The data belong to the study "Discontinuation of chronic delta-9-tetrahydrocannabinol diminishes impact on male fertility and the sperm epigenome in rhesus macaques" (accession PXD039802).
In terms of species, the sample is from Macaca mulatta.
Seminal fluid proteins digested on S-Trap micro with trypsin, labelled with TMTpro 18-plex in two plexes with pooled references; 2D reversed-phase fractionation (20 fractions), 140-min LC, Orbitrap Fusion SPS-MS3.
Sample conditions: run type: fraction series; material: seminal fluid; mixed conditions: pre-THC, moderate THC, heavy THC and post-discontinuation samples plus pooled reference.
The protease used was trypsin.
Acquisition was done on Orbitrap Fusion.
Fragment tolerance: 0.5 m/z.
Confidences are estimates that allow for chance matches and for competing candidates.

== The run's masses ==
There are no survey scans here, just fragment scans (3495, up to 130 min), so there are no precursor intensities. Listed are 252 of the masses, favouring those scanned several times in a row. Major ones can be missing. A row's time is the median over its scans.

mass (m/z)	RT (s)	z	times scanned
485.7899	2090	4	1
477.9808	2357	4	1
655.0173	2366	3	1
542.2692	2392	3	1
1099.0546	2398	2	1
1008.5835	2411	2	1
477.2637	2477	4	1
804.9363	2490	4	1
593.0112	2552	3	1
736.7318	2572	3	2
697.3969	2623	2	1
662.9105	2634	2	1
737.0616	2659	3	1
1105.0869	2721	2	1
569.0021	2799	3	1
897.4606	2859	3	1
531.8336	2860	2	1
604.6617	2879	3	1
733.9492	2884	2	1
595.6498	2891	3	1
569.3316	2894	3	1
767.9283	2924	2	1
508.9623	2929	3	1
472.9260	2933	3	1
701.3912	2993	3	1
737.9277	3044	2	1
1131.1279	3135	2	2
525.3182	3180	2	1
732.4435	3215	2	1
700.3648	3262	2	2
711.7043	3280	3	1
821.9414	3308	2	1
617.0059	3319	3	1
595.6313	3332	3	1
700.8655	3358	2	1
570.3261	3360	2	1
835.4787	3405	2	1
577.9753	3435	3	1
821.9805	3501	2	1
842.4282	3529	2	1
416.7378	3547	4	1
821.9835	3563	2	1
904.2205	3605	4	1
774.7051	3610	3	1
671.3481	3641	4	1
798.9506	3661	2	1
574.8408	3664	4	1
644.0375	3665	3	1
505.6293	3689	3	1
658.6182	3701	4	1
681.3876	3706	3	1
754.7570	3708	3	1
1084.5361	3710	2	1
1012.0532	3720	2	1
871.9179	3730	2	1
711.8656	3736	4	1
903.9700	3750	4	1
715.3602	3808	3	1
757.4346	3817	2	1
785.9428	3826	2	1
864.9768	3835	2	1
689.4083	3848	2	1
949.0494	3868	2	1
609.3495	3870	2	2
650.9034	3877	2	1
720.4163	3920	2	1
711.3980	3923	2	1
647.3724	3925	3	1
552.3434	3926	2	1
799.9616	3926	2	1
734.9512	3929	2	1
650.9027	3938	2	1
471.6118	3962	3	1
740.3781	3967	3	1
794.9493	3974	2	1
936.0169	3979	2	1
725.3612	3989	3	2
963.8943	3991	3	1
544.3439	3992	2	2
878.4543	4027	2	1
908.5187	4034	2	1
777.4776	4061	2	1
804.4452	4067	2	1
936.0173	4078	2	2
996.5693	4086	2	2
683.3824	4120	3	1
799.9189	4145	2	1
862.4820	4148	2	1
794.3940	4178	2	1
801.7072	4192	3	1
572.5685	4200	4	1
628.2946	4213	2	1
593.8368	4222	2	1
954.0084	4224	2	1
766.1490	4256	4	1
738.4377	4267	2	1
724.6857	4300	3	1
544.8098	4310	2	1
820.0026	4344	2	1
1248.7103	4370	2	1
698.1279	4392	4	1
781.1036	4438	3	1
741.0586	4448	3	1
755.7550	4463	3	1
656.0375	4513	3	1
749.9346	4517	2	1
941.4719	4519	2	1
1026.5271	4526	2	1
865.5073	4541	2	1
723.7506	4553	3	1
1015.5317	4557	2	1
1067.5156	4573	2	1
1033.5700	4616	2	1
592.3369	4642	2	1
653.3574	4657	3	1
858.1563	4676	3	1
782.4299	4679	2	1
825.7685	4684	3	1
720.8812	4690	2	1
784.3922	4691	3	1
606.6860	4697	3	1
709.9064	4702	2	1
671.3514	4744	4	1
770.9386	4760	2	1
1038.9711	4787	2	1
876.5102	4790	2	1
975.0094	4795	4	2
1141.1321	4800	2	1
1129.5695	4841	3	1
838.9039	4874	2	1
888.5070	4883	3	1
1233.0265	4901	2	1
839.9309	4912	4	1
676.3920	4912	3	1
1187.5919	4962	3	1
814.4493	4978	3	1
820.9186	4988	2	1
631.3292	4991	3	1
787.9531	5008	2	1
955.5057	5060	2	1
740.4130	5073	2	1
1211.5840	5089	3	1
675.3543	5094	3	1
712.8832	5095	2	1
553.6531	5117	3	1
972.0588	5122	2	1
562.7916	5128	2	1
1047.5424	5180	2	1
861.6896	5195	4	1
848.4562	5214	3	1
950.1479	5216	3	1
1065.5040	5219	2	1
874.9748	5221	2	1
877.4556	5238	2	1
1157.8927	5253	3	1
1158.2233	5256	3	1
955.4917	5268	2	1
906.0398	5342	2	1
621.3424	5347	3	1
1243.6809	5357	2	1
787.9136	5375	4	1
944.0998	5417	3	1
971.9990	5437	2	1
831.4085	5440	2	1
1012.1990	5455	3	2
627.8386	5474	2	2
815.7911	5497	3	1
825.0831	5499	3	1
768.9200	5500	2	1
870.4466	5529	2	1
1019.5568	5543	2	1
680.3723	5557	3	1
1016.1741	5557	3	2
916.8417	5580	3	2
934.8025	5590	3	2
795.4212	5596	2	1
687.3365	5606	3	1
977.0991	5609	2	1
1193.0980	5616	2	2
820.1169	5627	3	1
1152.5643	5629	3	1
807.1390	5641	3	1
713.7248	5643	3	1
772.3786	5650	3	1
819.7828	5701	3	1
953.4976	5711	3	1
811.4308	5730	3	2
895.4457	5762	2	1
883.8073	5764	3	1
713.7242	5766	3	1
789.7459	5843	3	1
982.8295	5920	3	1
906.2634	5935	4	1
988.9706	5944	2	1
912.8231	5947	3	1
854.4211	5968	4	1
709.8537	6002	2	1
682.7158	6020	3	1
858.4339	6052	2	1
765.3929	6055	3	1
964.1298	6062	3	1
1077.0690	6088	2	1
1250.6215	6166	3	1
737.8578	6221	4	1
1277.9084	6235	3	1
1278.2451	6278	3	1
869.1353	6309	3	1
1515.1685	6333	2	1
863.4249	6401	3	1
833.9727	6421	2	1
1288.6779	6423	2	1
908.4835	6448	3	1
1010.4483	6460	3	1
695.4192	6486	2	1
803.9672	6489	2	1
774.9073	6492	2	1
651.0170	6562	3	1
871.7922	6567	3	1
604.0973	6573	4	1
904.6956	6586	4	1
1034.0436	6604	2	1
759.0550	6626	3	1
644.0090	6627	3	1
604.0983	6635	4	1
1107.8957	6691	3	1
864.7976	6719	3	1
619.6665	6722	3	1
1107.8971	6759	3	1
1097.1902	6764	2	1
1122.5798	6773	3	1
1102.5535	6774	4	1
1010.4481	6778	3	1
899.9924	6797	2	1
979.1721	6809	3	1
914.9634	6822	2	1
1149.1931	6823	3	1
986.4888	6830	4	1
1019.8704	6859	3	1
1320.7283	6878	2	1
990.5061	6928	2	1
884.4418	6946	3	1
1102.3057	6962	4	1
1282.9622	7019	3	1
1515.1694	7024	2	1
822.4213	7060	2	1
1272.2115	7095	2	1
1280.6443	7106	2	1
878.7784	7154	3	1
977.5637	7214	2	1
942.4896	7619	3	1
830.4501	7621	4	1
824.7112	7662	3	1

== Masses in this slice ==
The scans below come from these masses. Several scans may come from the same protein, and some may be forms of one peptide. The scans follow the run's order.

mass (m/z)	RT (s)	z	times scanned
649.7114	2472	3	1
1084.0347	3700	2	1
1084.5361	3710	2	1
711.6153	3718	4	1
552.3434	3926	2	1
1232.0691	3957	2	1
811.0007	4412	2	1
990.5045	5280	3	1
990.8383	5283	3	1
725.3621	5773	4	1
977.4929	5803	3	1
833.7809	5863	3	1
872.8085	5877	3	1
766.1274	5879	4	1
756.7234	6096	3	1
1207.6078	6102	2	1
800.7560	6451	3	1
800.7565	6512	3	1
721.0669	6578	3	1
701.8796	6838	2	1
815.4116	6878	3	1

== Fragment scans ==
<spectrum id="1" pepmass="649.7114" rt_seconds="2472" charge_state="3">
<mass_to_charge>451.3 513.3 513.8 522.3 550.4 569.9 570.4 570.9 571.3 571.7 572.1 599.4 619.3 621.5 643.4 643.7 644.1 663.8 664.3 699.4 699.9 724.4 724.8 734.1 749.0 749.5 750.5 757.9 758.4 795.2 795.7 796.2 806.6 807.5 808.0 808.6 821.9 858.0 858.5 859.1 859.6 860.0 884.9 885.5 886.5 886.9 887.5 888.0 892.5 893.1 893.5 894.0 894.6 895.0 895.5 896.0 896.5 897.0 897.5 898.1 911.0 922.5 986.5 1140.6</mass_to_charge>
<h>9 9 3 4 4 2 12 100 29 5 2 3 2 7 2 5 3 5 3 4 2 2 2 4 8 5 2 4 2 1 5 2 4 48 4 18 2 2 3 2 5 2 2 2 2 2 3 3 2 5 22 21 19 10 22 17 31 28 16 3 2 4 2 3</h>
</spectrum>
Fragment matches: 451.3 (y1 +K[+304.2071]), 550.4 (y2 +V), 621.5 (y3 +A), 807.5 (y5 +GE), 922.5 (y6 +D), 757.9 (y8++ +C[+57.0215]K[+304.2071]), 513.3 (b3++ +[+304.2071]-QC[+57.0215]K[+304.2071]), 1140.6 (b4 +D), 570.9 (b4++), 599.4 (b5++ +G), 663.8 (b6++ +E), 699.4 (b7++ +A), 749.0 (b8++ or y8-H2O++)
Potential peptides:
* [+304.2071]-QC[+57.0215]K[+304.2071]DGEAVK[+304.2071] (confidence 0.99)

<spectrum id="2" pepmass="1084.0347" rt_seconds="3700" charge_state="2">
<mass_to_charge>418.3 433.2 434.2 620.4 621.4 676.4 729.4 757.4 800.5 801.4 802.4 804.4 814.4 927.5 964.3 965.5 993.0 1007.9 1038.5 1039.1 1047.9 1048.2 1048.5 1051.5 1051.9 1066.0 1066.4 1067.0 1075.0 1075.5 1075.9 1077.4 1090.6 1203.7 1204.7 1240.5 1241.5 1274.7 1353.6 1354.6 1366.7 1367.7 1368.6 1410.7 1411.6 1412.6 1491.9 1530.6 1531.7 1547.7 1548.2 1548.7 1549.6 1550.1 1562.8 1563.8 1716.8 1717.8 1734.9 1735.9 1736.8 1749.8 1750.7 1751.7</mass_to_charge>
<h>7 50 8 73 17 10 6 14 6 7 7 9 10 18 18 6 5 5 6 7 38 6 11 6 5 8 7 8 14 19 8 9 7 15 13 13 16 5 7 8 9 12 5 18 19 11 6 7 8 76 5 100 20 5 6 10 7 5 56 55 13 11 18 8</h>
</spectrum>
Fragment matches: 433.2 (y4), 676.4 (y7 +AGD), 804.4 (y8 +Q), 964.3 (y9 +C[+57.0215]), 1077.4 (y10 +L), 1240.5 (y11 +Y), 1353.6 (y12 +L), 1410.7 (y13 +G), 1547.7 (y14 +H), 1749.8 (y16 +SD), 418.3 (b1 +[+304.2071]-L), 620.4 (b3 +SD), 757.4 (b4 +H), 814.4 (b5 +G), 927.5 (b6 +L), 1090.6 (b7 +Y), 1203.7 (b8 +L), 1491.9 (b10 +C[+57.0215]Q), 1562.8 (b11 +A), 1734.9 (b13 +GD), 1530.6 (y14-NH3), 1716.8 (b13-H2O), 729.4 (a4), 1075.0 (parent-H2O++), 434.2 (y4 iso1), 621.4 (b3 iso1), 965.5 (y9 iso1), 1204.7 (b8 iso1), 1411.6 (y13 iso1), 1531.7 (y14-NH3 iso1), 1735.9 (b13 iso1)
Potential peptides:
* [+304.2071]-LSDHGLYLC[+57.0215]QAGDGSNR (confidence 0.99)

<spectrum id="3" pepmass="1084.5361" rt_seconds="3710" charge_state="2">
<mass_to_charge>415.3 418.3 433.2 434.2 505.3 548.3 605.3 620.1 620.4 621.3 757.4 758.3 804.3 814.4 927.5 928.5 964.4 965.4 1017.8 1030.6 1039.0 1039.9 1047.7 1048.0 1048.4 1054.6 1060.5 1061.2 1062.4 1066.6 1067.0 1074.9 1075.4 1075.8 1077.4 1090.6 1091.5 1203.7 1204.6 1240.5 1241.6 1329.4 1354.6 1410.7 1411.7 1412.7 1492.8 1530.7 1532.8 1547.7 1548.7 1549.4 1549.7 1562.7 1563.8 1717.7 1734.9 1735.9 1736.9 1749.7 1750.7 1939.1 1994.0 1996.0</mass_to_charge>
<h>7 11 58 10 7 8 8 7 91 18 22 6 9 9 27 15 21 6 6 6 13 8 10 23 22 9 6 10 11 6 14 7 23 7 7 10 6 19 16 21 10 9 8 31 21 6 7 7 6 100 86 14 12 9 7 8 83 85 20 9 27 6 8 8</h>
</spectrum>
Fragment matches: 433.2 (y4), 548.3 (y5 +D), 605.3 (y6 +G), 804.3 (y8 +QA), 964.4 (y9 +C[+57.0215]), 1077.4 (y10 +L), 1240.5 (y11 +Y), 1410.7 (y13 +GL), 1547.7 (y14 +H), 1749.7 (y16 +SD), 418.3 (b1 +[+304.2071]-L), 505.3 (b2 +S), 620.4 (b3 +D), 757.4 (b4 +H), 814.4 (b5 +G), 927.5 (b6 +L), 1090.6 (b7 +Y), 1203.7 (b8 +L), 1562.7 (b11 +C[+57.0215]QA), 1734.9 (b13 +GD), 415.3 (y4-H2O), 1060.5 (y10-NH3), 1530.7 (y14-NH3), 1717.7 (b13-NH3), 1074.9 (parent-H2O++), 434.2 (y4 iso1), 621.3 (b3 iso1), 758.3 (b4 iso1), 928.5 (b6 iso1), 965.4 (y9 iso1), 1091.5 (b7 iso1), 1204.6 (b8 iso1), 1241.6 (y11 iso1), 1411.7 (y13 iso1), 1548.7 (y14 iso1), 1563.8 (b11 iso1), 1735.9 (b13 iso1)
Potential peptides:
* [+304.2071]-LSDHGLYLC[+57.0215]QAGDGSNR as its M+1 isotope (confidence 0.99)

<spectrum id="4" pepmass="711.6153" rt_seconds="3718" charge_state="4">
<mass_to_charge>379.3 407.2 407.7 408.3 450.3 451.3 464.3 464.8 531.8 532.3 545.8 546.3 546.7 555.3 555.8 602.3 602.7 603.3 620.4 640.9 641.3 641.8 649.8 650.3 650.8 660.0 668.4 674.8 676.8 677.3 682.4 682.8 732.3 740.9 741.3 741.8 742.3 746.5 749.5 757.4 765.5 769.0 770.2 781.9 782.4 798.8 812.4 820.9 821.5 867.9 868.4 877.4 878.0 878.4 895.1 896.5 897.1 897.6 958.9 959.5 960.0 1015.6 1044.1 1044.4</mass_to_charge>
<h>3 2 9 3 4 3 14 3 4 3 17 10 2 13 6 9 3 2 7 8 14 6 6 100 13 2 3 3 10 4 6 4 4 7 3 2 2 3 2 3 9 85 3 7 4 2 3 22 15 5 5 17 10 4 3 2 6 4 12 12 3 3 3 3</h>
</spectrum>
Fragment matches: 555.3 (y7++), 641.3 (y9++ +GD), 676.8 (y10++ +A), 740.9 (y11++ +Q), 820.9 (y12++ +C[+57.0215]), 877.4 (y13++ +L), 958.9 (y14++ +Y), 1015.6 (y15++ +L), 1044.1 (y16++ +G), 620.4 (b3 +[+304.2071]-LSD), 757.4 (b4 +H), 407.7 (b5++ +G), 464.3 (b6++ +L), 545.8 (b7++ +Y), 602.3 (b3-H2O or b8++)
Potential peptides:
* [+304.2071]-LSDHGLYLC[+57.0215]QAGDGSNRDEK[+304.2071] (confidence 0.99)

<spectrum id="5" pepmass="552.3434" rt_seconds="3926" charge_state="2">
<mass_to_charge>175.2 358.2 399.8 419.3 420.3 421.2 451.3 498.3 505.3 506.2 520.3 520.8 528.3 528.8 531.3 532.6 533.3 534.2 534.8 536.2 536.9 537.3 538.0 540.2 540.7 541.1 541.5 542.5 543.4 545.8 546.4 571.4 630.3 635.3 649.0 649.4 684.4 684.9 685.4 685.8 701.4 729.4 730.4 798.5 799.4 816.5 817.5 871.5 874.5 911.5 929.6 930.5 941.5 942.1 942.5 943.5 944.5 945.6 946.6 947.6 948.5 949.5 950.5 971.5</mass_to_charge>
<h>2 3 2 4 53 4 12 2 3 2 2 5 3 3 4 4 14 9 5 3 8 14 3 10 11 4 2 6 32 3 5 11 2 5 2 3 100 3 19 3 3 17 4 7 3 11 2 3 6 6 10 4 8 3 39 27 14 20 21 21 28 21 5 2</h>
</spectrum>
Fragment matches: 175.2 (y1 +R), 571.4 (y5), 684.4 (y6 +L), 420.3 (b1 +[+304.2071]-D), 533.3 (b2 +L), 630.3 (b3 +P), 729.4 (b4 +V), 816.5 (b5 +S), 929.6 (b6 +L), 358.2 (y3-NH3), 798.5 (b5-H2O), 911.5 (b6-H2O), 505.3 (a2), 701.4 (a4), 543.4 (parent-H2O++), 421.2 (b1 iso1), 730.4 (b4 iso1), 799.4 (b5-H2O iso1), 817.5 (b5 iso1), 930.5 (b6 iso1)
Potential peptides:
* [+304.2071]-DLPVSLR (confidence 0.99)

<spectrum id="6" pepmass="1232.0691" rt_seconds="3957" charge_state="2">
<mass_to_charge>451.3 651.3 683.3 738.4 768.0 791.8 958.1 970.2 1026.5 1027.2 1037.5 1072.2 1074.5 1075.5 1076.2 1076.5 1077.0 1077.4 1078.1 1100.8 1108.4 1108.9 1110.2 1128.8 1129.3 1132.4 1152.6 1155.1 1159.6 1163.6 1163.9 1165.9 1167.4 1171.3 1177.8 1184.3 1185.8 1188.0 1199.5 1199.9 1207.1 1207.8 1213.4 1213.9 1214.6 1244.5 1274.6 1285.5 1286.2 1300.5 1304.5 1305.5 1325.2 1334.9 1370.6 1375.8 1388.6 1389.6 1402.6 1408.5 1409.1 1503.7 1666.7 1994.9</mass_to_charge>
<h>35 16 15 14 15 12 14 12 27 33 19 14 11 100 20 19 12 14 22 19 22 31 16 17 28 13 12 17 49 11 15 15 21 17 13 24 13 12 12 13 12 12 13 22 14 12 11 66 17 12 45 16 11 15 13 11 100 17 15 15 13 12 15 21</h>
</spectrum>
Fragment matches: 451.3 (y1 +K[+304.2071]), 651.3 (y3 +TV), 738.4 (y4 +S), 1159.6 (y7 +C[+57.0215]C[+57.0215]T), 1274.6 (y8 +D), 1388.6 (y10 +GG), 1503.7 (y11 +D), 1666.7 (y12 +Y), 683.3 (b3 +[+304.2071]-AFC[+57.0215]), 1075.5 (b6 +NYD), 1132.4 (b7 +G), 1304.5 (b9 +GD), 1370.6 (y10-H2O), 1305.5 (b9 iso1), 1389.6 (y10 iso1)
Potential peptides:
* [+304.2071]-AFC[+57.0215]NYDGGDC[+57.0215]C[+57.0215]TSTVK[+304.2071] (confidence 0.99)

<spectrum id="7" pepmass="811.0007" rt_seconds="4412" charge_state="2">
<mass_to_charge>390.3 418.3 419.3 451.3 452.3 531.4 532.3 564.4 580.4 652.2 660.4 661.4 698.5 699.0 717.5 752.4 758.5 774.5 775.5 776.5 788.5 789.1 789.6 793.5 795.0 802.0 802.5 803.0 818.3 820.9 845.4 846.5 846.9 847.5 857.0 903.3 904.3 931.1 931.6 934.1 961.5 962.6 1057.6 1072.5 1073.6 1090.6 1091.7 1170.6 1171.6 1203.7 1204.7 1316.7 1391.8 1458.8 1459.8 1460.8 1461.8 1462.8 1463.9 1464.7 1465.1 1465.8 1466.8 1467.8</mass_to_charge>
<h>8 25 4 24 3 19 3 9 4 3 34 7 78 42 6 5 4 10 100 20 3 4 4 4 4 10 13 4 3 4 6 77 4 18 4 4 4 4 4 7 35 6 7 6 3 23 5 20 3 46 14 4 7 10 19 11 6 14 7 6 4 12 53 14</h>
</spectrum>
Fragment matches: 451.3 (y1 +K[+304.2071]), 564.4 (y2 +L), 775.5 (y4 +PN), 961.5 (y6 +GE), 1090.6 (y7 +E), 1203.7 (y8 +I), 418.3 (b1 +[+304.2071]-I), 531.4 (b2 +I), 660.4 (b3 +E), 717.5 (b4 +G), 846.5 (b5 +E), 1057.6 (b7 +PN), 1170.6 (b8 +L), 758.5 (y4-NH3), 1072.5 (y7-H2O), 390.3 (a1), 802.0 (parent-H2O++), 419.3 (b1 iso1), 452.3 (y1 iso1), 532.3 (b2 iso1), 776.5 (y4 iso1), 962.6 (y6 iso1), 1091.7 (y7 iso1), 1171.6 (b8 iso1), 1204.7 (y8 iso1)
Potential peptides:
* [+304.2071]-IIEGEPNLK[+304.2071] (confidence 0.99)

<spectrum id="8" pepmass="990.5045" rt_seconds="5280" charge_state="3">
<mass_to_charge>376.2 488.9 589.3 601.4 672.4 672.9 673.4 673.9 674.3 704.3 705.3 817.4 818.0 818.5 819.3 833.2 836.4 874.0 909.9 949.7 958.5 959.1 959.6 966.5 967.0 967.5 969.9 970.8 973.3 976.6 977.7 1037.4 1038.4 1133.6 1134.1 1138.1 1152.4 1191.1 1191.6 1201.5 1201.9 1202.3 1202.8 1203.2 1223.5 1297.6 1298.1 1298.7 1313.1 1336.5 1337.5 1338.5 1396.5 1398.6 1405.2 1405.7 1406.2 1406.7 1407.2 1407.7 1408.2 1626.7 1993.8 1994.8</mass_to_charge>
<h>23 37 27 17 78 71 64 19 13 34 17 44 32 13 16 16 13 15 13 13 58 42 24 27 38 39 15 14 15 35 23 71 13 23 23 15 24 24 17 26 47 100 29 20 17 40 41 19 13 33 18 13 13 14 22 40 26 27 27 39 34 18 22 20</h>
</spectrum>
Fragment matches: 589.3 (y5), 704.3 (y6 +D), 819.3 (y7 +D), 966.5 (y8 +F), 1037.4 (y9 +A), 1152.4 (y10 +D), 1223.5 (y11 +A), 1336.5 (y12 +L), 1993.8 (y19), 833.2 (y21+++ +AK[+304.2071]), 1297.6 (y22++ +P), 376.2 (b1 +[+304.2071]-A), 976.6 (b4 +PAK[+304.2071]), 488.9 (b4++), 817.4 (b11++), 874.0 (b12++ +L), 909.9 (b13++ +A), 967.0 (b14++ +D), 1133.6 (b17++ +AFD), 1191.1 (b18++ +D), 1313.1 (b20++ +QD), 1398.6 (b22++ +NG), 705.3 (y6 iso1), 977.7 (b4 iso1), 1038.4 (y9 iso1), 1337.5 (y12 iso1), 1994.8 (y19 iso1)
Potential peptides:
* [+304.2071]-APAK[+304.2071]PPGSGFDLADAFDDQDNGR (confidence 0.99)

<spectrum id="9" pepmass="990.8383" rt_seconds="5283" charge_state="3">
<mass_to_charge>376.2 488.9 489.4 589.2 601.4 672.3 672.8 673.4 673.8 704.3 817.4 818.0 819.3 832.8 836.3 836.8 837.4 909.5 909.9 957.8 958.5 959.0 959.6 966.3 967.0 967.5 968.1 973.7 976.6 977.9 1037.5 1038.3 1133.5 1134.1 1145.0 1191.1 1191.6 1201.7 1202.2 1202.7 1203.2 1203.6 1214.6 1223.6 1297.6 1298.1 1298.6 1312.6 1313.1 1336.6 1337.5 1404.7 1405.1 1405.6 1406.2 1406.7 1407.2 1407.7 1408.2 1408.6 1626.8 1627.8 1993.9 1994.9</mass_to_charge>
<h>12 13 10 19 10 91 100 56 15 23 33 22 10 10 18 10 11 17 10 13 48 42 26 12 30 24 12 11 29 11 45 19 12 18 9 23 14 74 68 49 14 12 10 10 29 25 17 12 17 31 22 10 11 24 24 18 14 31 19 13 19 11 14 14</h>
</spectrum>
Fragment matches: 589.2 (y5), 704.3 (y6 +D), 819.3 (y7 +D), 966.3 (y8 +F), 1037.5 (y9 +A), 1223.6 (y11 +AD), 1336.6 (y12 +L), 1993.9 (y19), 1297.6 (y22++ +PAK[+304.2071]), 376.2 (b1 +[+304.2071]-A), 976.6 (b4 +PAK[+304.2071]), 488.9 (b4++), 817.4 (b11++), 909.5 (b13++ +LA), 967.0 (b14++ +D), 1134.1 (b17++ +AFD), 1191.1 (b18++ +D), 1313.1 (b20++ +QD), 1038.3 (y9 iso1), 1337.5 (y12 iso1), 1994.9 (y19 iso1)
Potential peptides:
* [+304.2071]-APAK[+304.2071]PPGSGFDLADAFDDQDNGR as its M+1 isotope (confidence 0.99)

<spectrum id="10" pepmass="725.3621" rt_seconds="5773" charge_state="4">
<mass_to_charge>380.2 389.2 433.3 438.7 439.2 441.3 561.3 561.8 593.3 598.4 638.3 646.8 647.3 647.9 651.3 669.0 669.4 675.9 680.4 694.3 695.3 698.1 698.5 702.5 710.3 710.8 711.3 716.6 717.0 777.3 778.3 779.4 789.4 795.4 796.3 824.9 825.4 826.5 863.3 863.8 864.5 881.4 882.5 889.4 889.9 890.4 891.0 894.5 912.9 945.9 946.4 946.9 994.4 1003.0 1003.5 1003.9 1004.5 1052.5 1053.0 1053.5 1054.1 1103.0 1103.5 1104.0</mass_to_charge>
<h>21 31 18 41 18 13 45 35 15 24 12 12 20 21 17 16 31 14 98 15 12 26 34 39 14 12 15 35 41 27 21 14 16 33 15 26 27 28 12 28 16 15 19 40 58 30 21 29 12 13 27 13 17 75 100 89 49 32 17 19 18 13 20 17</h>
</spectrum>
Fragment matches: 710.8 (y12++), 824.9 (y14++ +DL), 889.9 (y15++ +E), 946.4 (y16++ +L), 1003.5 (y17++ +N), 1052.5 (y18++ +V), 1103.0 (y19++ +T), 433.3 (b1 +[+304.2071]-Q), 593.3 (b2 +C[+57.0215]), 694.3 (b3 +T), 795.4 (b4 +T), 894.5 (b5 +V), 789.4 (b11++), 777.3 (b4-H2O), 796.3 (b4 iso1)
Potential peptides:
* [+304.2071]-QC[+57.0215]TTVNLEDLVVAHHEMGHIQY (confidence 0.99)

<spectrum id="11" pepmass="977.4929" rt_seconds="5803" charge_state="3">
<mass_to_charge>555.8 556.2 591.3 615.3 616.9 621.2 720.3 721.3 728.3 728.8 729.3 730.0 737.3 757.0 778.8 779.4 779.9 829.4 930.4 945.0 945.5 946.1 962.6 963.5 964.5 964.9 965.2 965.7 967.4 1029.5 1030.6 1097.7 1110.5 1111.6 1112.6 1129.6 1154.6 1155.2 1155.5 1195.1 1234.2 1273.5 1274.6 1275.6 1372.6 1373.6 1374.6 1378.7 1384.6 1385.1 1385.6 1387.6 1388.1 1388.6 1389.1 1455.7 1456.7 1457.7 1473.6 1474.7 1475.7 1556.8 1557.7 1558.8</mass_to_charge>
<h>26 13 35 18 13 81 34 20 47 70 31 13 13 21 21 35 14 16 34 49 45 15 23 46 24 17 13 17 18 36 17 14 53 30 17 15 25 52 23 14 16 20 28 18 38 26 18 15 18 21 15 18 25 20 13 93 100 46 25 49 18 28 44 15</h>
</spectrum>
Fragment matches: -
Potential peptides: not identified

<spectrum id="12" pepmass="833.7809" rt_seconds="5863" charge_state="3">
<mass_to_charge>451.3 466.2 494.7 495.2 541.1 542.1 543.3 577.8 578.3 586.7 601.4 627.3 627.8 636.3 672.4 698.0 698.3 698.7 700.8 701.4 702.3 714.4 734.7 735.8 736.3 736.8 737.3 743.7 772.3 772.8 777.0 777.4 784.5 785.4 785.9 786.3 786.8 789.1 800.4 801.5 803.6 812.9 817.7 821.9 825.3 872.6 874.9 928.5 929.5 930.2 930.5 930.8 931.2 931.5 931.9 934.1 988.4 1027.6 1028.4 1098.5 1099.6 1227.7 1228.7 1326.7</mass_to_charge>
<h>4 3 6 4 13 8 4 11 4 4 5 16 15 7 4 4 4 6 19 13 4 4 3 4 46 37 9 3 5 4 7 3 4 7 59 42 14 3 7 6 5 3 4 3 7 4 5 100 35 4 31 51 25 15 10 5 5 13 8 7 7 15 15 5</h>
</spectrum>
Fragment matches: -
Potential peptides: unassigned

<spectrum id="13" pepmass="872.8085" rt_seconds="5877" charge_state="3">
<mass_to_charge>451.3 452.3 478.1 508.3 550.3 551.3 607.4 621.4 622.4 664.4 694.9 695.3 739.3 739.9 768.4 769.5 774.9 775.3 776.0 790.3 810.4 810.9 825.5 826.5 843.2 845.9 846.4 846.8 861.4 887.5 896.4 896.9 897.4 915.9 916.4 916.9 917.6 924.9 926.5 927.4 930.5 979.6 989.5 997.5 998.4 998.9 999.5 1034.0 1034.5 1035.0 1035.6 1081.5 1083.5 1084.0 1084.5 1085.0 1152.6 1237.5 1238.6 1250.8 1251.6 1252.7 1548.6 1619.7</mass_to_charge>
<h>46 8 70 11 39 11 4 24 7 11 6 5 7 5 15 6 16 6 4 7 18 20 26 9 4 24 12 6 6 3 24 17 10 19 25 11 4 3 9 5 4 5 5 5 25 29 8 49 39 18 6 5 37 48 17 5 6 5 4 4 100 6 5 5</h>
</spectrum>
Fragment matches: 451.3 (y1 +K[+304.2071]), 550.3 (y2 +V), 621.4 (y3 +A), 768.4 (y4 +F), 825.5 (y5 +G), 926.5 (y6 +T), 997.5 (y7 +A), 739.3 (b12++), 1548.6 (b13 +A), 774.9 (b13++), 1619.7 (b14 +A), 810.9 (b14++), 845.9 (b15++ +A), 896.4 (b16++ +T), 924.9 (b17++ +G), 998.9 (b18++ +F), 1034.0 (b19++ +A), 1084.0 (b20++ +V), 979.6 (y7-H2O), 694.9 (b11-H2O++), 887.5 (b16-H2O++), 915.9 (b17-H2O++), 989.5 (b18-H2O++), 452.3 (y1 iso1), 551.3 (y2 iso1), 622.4 (y3 iso1), 769.5 (y4 iso1), 826.5 (y5 iso1), 927.4 (y6 iso1)
Potential peptides:
* [+304.2071]-ATLDVDEAGTEAAAATGFAVK[+304.2071] (confidence 0.90)

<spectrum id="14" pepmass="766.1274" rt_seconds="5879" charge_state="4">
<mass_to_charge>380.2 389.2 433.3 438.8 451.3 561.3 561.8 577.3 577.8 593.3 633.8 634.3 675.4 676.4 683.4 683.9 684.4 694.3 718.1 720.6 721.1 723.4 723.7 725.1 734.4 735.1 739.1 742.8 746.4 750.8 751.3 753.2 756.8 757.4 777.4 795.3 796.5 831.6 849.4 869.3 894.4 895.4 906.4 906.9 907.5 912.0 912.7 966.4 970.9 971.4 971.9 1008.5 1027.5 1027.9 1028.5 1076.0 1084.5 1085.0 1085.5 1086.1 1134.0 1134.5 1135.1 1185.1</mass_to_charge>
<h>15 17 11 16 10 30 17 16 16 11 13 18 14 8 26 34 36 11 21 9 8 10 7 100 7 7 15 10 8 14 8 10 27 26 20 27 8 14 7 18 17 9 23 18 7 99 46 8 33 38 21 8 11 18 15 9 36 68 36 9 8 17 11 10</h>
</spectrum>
Relative to scan 10, the neutral mass is about 163.06 Da heavier. Shared peaks include that scan's b1, b2, b3, b4 and b5. Shifted by that mass, divided by the ion's charge: that scan's y15++ to 971.4 (y16++ here), y16++ to 1027.9 (y17++ here), y17++ to 1085.0 (y18++ here).
Fragment matches: 742.8 (y12++), 906.9 (y15++ +DLV), 971.4 (y16++ +E), 1027.9 (y17++ +L), 1085.0 (y18++ +N), 723.7 (y18+++), 1134.5 (y19++ +V), 1185.1 (y20++ +T), 433.3 (b1 +[+304.2071]-Q), 593.3 (b2 +C[+57.0215]), 694.3 (b3 +T), 795.3 (b4 +T), 894.4 (b5 +V), 1008.5 (b6 +N), 831.6 (b19+++), 912.0 (b21+++ +IQ), 966.4 (b22+++ +Y), 746.4 (y6-H2O), 777.4 (b4-H2O), 796.5 (b4 iso1), 895.4 (b5 iso1)
Potential peptides:
* [+304.2071]-QC[+57.0215]TTVNLEDLVVAHHEM[+15.9949]GHIQYF (confidence 0.98)

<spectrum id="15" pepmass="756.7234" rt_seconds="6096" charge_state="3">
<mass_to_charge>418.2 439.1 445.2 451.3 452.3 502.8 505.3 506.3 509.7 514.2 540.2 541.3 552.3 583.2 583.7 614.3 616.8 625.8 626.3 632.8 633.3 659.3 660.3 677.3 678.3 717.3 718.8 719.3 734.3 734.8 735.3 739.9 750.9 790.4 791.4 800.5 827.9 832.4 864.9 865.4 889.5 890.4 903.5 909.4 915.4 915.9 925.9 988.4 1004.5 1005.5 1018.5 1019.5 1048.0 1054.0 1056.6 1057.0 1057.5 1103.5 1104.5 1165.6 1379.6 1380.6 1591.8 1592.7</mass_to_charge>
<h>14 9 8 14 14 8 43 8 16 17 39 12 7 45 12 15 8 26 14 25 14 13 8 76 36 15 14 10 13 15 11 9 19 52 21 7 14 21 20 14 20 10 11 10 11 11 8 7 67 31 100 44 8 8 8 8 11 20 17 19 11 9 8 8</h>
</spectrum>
Fragment matches: 439.1 (y3 +YTR), 540.2 (y4 +T), 677.3 (y5 +H), 790.4 (y6 +L), 889.5 (y7 +V), 445.2 (y7++), 1004.5 (y8 +D), 502.8 (y8++), 1103.5 (y9 +V), 552.3 (y9++), 625.8 (y10++ +F), 718.8 (y12++ +AD), 925.9 (y16++), 418.2 (b1 +[+304.2071]-L), 505.3 (b2 +S), 717.3 (b4 +PD), 832.4 (b5 +D), 903.5 (b6 +A), 452.3 (b6++), 1018.5 (b7 +D), 509.7 (b7++), 1165.6 (b8 +F), 583.2 (b8++), 632.8 (b9++ +V), 1379.6 (b10 +D), 739.9 (b11++ +V), 1591.8 (b12 +L), 864.9 (b13++ +H), 915.9 (b14++ +T), 1048.0 (b16++ +YT), 659.3 (y5-H2O), 616.8 (y10-H2O++), 750.9 (parent-H2O+++), 506.3 (b2 iso1), 541.3 (y4 iso1), 678.3 (y5 iso1), 791.4 (y6 iso1), 890.4 (y7 iso1), 1005.5 (y8 iso1), 1019.5 (b7 iso1), 1104.5 (y9 iso1), 1380.6 (b10 iso1), 1592.7 (b12 iso1)
Potential peptides:
* [+304.2071]-LSPDDADFVDVLHTYTR (confidence 0.99)

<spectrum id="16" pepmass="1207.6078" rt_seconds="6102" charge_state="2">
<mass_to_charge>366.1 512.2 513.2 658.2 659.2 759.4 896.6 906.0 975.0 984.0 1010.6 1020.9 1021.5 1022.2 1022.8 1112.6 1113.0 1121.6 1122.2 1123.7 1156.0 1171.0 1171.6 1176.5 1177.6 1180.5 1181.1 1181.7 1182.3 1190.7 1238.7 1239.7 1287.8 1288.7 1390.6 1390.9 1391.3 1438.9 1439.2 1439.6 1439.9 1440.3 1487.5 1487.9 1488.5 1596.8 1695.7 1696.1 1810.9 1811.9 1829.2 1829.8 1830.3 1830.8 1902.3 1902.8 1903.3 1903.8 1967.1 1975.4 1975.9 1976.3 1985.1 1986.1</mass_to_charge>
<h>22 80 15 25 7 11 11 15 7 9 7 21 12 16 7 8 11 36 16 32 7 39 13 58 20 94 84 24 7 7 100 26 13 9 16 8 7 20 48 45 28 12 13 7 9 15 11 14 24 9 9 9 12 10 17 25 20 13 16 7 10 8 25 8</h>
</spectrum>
Fragment matches: 1176.5 (y11), 759.4 (b4), 896.6 (b5 +H), 1010.6 (b6 +N), 1123.7 (b7 +I), 1238.7 (b8 +D), 1596.8 (b11 +PNF), 1810.9 (b13 +VD), 906.0 (b13++), 1985.1 (b15 +SS), 1121.6 (b17++ +PC[+57.0215]), 1967.1 (b15-H2O), 1177.6 (y11 iso1), 1239.7 (b8 iso1), 1811.9 (b13 iso1), 1986.1 (b15 iso1)
Potential peptides:
* [+304.2071]-VELLHNIDPNFVDSSPC[+57.0215]PG (confidence 0.99)

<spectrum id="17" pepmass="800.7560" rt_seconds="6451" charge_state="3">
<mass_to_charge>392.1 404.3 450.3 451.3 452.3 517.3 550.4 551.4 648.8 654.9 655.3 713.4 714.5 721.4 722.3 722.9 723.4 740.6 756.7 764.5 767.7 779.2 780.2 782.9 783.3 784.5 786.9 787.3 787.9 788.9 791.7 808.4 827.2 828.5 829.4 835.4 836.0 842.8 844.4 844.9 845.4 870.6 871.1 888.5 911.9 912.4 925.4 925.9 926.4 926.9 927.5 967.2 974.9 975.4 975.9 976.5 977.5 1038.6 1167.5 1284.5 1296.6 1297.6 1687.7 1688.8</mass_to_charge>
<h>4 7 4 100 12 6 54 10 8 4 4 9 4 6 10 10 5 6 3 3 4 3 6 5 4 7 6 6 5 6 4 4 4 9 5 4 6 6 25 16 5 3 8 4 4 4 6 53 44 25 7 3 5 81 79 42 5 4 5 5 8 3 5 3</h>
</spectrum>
Fragment matches: 451.3 (y1 +K[+304.2071]), 550.4 (y2 +V), 713.4 (y3 +Y), 828.5 (y4 +D), 404.3 (b1 +[+304.2071]-V), 517.3 (b2 +L), 721.4 (b4 +GF), 808.4 (b5 +S), 1038.6 (b7 +TE), 1167.5 (b8 +E), 1296.6 (b9 +E), 648.8 (b9++), 722.3 (b10++ +F), 786.9 (b11++ +E), 1687.7 (b12 +D), 844.4 (b12++), 925.9 (b13++ +Y), 975.4 (b14++ +V), 835.4 (b12-H2O++), 452.3 (y1 iso1), 551.4 (y2 iso1), 714.5 (y3 iso1), 829.4 (y4 iso1), 1297.6 (b9 iso1), 1688.8 (b12 iso1)
Potential peptides:
* [+304.2071]-VLGFSTEEEFEDYVK[+304.2071] (confidence 0.99)

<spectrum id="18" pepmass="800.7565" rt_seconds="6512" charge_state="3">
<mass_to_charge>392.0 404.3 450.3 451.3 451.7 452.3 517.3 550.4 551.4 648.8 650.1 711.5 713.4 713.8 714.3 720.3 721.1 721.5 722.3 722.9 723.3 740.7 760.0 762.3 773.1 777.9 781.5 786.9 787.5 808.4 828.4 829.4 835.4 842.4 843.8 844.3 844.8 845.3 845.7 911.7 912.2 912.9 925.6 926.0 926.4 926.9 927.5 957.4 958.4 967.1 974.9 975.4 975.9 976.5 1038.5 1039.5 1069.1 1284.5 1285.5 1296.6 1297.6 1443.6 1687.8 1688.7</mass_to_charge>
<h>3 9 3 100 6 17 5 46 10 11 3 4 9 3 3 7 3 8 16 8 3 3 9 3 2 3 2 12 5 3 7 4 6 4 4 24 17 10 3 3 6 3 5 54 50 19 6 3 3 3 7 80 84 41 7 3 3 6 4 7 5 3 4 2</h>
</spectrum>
Same precursor as scan 17. Recurring here: scan 17's b12, b12++, b13++, b14++, y1, y2, y3 and y4.
Fragment matches: 451.3 (y1 +K[+304.2071]), 550.4 (y2 +V), 713.4 (y3 +Y), 828.4 (y4 +D), 957.4 (y5 +E), 404.3 (b1 +[+304.2071]-V), 517.3 (b2 +L), 721.5 (b4 +GF), 808.4 (b5 +S), 1038.5 (b7 +TE), 1296.6 (b9 +EE), 648.8 (b9++), 1443.6 (b10 +F), 722.3 (b10++), 786.9 (b11++ +E), 1687.8 (b12 +D), 844.3 (b12++), 926.0 (b13++ +Y), 975.9 (b14++ +V), 777.9 (b11-H2O++), 835.4 (b12-H2O++), 551.4 (y2 iso1), 829.4 (y4 iso1), 1039.5 (b7 iso1), 1297.6 (b9 iso1), 1688.7 (b12 iso1)
Potential peptides:
* [+304.2071]-VLGFSTEEEFEDYVK[+304.2071] (confidence 0.99)

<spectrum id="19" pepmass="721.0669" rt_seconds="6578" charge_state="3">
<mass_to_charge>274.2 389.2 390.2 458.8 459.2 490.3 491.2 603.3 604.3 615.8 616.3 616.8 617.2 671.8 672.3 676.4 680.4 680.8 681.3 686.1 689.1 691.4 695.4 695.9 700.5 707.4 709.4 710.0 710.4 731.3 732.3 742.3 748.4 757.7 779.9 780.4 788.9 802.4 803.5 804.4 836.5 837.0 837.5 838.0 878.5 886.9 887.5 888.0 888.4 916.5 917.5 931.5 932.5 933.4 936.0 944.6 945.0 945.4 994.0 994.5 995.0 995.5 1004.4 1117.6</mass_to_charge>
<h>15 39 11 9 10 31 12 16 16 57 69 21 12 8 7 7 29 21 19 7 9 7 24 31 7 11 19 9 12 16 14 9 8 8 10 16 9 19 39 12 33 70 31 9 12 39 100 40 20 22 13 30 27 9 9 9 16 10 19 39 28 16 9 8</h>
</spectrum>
Fragment matches: 274.2 (y2 +VR), 389.2 (y3 +D), 490.3 (y4 +T), 603.3 (y5 +I), 731.3 (y6 +Q), 802.4 (y7 +A), 931.5 (y8 +E), 803.5 (b4), 916.5 (b5 +I), 1117.6 (b7 +SN), 616.3 (b8++ +L), 680.8 (b9++ +E), 780.4 (b11++ +AQ), 837.0 (b12++ +I), 887.5 (b13++ +T), 945.0 (b14++ +D), 994.5 (b15++ +V), 390.2 (y3 iso1), 491.2 (y4 iso1), 804.4 (b4 iso1), 917.5 (b5 iso1)
Potential peptides:
* [+304.2071]-IQEQISNLEAQITDVR (confidence 0.99)

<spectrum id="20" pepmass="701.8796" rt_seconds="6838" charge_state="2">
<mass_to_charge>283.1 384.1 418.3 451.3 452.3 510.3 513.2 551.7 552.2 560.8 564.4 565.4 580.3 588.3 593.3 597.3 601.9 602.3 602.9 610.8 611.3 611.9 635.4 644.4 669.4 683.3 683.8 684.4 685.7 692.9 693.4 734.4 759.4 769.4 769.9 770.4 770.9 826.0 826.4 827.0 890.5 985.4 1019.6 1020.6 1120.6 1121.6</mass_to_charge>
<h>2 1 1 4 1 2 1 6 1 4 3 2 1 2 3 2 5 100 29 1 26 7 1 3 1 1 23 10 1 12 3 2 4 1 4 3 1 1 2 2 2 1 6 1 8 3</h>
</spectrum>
Fragment matches: 890.5 (b5), 1019.6 (b6 +E), 1120.6 (b7 +T), 692.9 (parent-H2O++), 1020.6 (b6 iso1), 1121.6 (b7 iso1)
Potential peptides:
* [+304.2071]-ILLDMETTY (confidence 0.90)

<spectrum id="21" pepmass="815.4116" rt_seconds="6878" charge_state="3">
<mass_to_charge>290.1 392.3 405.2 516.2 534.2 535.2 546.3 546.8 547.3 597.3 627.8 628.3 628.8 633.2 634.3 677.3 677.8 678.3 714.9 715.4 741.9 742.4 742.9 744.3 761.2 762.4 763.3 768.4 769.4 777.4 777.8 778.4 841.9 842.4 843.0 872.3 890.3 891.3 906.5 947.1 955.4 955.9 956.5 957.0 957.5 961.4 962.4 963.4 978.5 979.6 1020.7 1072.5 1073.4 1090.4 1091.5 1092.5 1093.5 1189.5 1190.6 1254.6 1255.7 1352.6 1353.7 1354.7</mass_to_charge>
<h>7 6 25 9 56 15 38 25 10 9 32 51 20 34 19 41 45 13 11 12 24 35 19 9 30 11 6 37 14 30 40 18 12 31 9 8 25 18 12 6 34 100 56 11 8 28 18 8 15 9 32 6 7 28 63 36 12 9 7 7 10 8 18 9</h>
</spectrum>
Fragment matches: 290.1 (y2 +DR), 405.2 (y3 +D), 534.2 (y4 +E), 633.2 (y5 +V), 761.2 (y6 +Q), 890.3 (y7 +E), 961.4 (y8 +A), 1090.4 (y9 +E), 1189.5 (y10 +V), 1352.6 (y11 +Y), 978.5 (b6), 1091.5 (b7 +I), 1254.6 (b8 +Y), 1353.7 (b9 +V), 677.8 (b9++), 742.4 (b10++ +E), 777.8 (b11++ +A), 842.4 (b12++ +E), 955.9 (b14++ +QV), 516.2 (y4-H2O), 744.3 (y6-NH3), 872.3 (y7-H2O), 1072.5 (y9-H2O), 1073.4 (y9-NH3), 768.4 (b4 or b11-H2O++), 535.2 (y4 iso1), 762.4 (y6 iso1), 891.3 (y7 iso1), 962.4 (y8 iso1), 979.6 (b6 iso1), 1092.5 (b7 iso1), 1190.6 (y10 iso1), 1354.7 (b9 iso1)
Potential peptides:
* [+304.2071]-QMGFPLIYVEAEQVEDDR as its M+1 isotope (confidence 0.60)
* [+304.2071]-Q[+0.9840]MGFPLIYVEAEQVEDDR (confidence 0.25)
* something unlisted (confidence 0.15)

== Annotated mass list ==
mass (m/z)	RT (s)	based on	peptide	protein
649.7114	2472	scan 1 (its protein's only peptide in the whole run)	[+304.2071]-QC[+57.0215]K[+304.2071]DGEAVK[+304.2071]	DEFB118 (rests on one peptide)
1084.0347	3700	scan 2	[+304.2071]-LSDHGLYLC[+57.0215]QAGDGSNR	PIGR
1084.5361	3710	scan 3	[+304.2071]-LSDHGLYLC[+57.0215]QAGDGSNR as its M+1 isotope	PIGR
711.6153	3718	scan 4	[+304.2071]-LSDHGLYLC[+57.0215]QAGDGSNRDEK[+304.2071]	PIGR
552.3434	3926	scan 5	[+304.2071]-DLPVSLR	ACE
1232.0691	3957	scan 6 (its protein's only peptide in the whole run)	[+304.2071]-AFC[+57.0215]NYDGGDC[+57.0215]C[+57.0215]TSTVK[+304.2071]	PAPPA (rests on one peptide)
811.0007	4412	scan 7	[+304.2071]-IIEGEPNLK[+304.2071]	PIGR
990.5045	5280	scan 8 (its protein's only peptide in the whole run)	[+304.2071]-APAK[+304.2071]PPGSGFDLADAFDDQDNGR	CD99L2 (rests on one peptide)
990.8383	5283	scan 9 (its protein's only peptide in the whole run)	[+304.2071]-APAK[+304.2071]PPGSGFDLADAFDDQDNGR as its M+1 isotope	CD99L2 (rests on one peptide)
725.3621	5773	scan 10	[+304.2071]-QC[+57.0215]TTVNLEDLVVAHHEMGHIQY	ACE
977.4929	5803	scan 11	unknown	-
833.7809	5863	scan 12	unknown	-
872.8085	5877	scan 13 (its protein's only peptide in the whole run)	[+304.2071]-ATLDVDEAGTEAAAATGFAVK[+304.2071]	SERPINA4 (rests on one peptide)
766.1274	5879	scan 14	[+304.2071]-QC[+57.0215]TTVNLEDLVVAHHEM[+15.9949]GHIQYF	ACE
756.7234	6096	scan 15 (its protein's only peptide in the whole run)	[+304.2071]-LSPDDADFVDVLHTYTR	LIPG (rests on one peptide)
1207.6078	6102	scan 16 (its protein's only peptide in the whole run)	[+304.2071]-VELLHNIDPNFVDSSPC[+57.0215]PG	ARSB (rests on one peptide)
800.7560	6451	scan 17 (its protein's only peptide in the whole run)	[+304.2071]-VLGFSTEEEFEDYVK[+304.2071]	ATP binding cassette subfamily A member 15 (F7DC57) (rests on one peptide)
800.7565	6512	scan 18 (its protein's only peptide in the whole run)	[+304.2071]-VLGFSTEEEFEDYVK[+304.2071]	ATP binding cassette subfamily A member 15 (F7DC57) (rests on one peptide)
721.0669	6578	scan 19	[+304.2071]-IQEQISNLEAQITDVR	KRT9 of Homo sapiens (or a close relative), a contaminant
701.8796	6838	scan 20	[+304.2071]-ILLDMETTY	ACE
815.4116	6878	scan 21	[+304.2071]-QMGFPLIYVEAEQVEDDR as its M+1 isotope (modification uncertain)	NPEPPS

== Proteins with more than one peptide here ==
- Scans 2, 3, 4 and 7: 3 peptides of Polymeric immunoglobulin receptor (PIGR, F6WY82). These scans cover residues 212-231 and 457-465 of its 764 residues.
- Scans 5, 10, 14 and 20: 4 peptides of Angiotensin-converting enzyme (ACE, A0A1D5R9B8). These scans cover residues 404-410, 744-752 and 975-997 of its 1307 residues.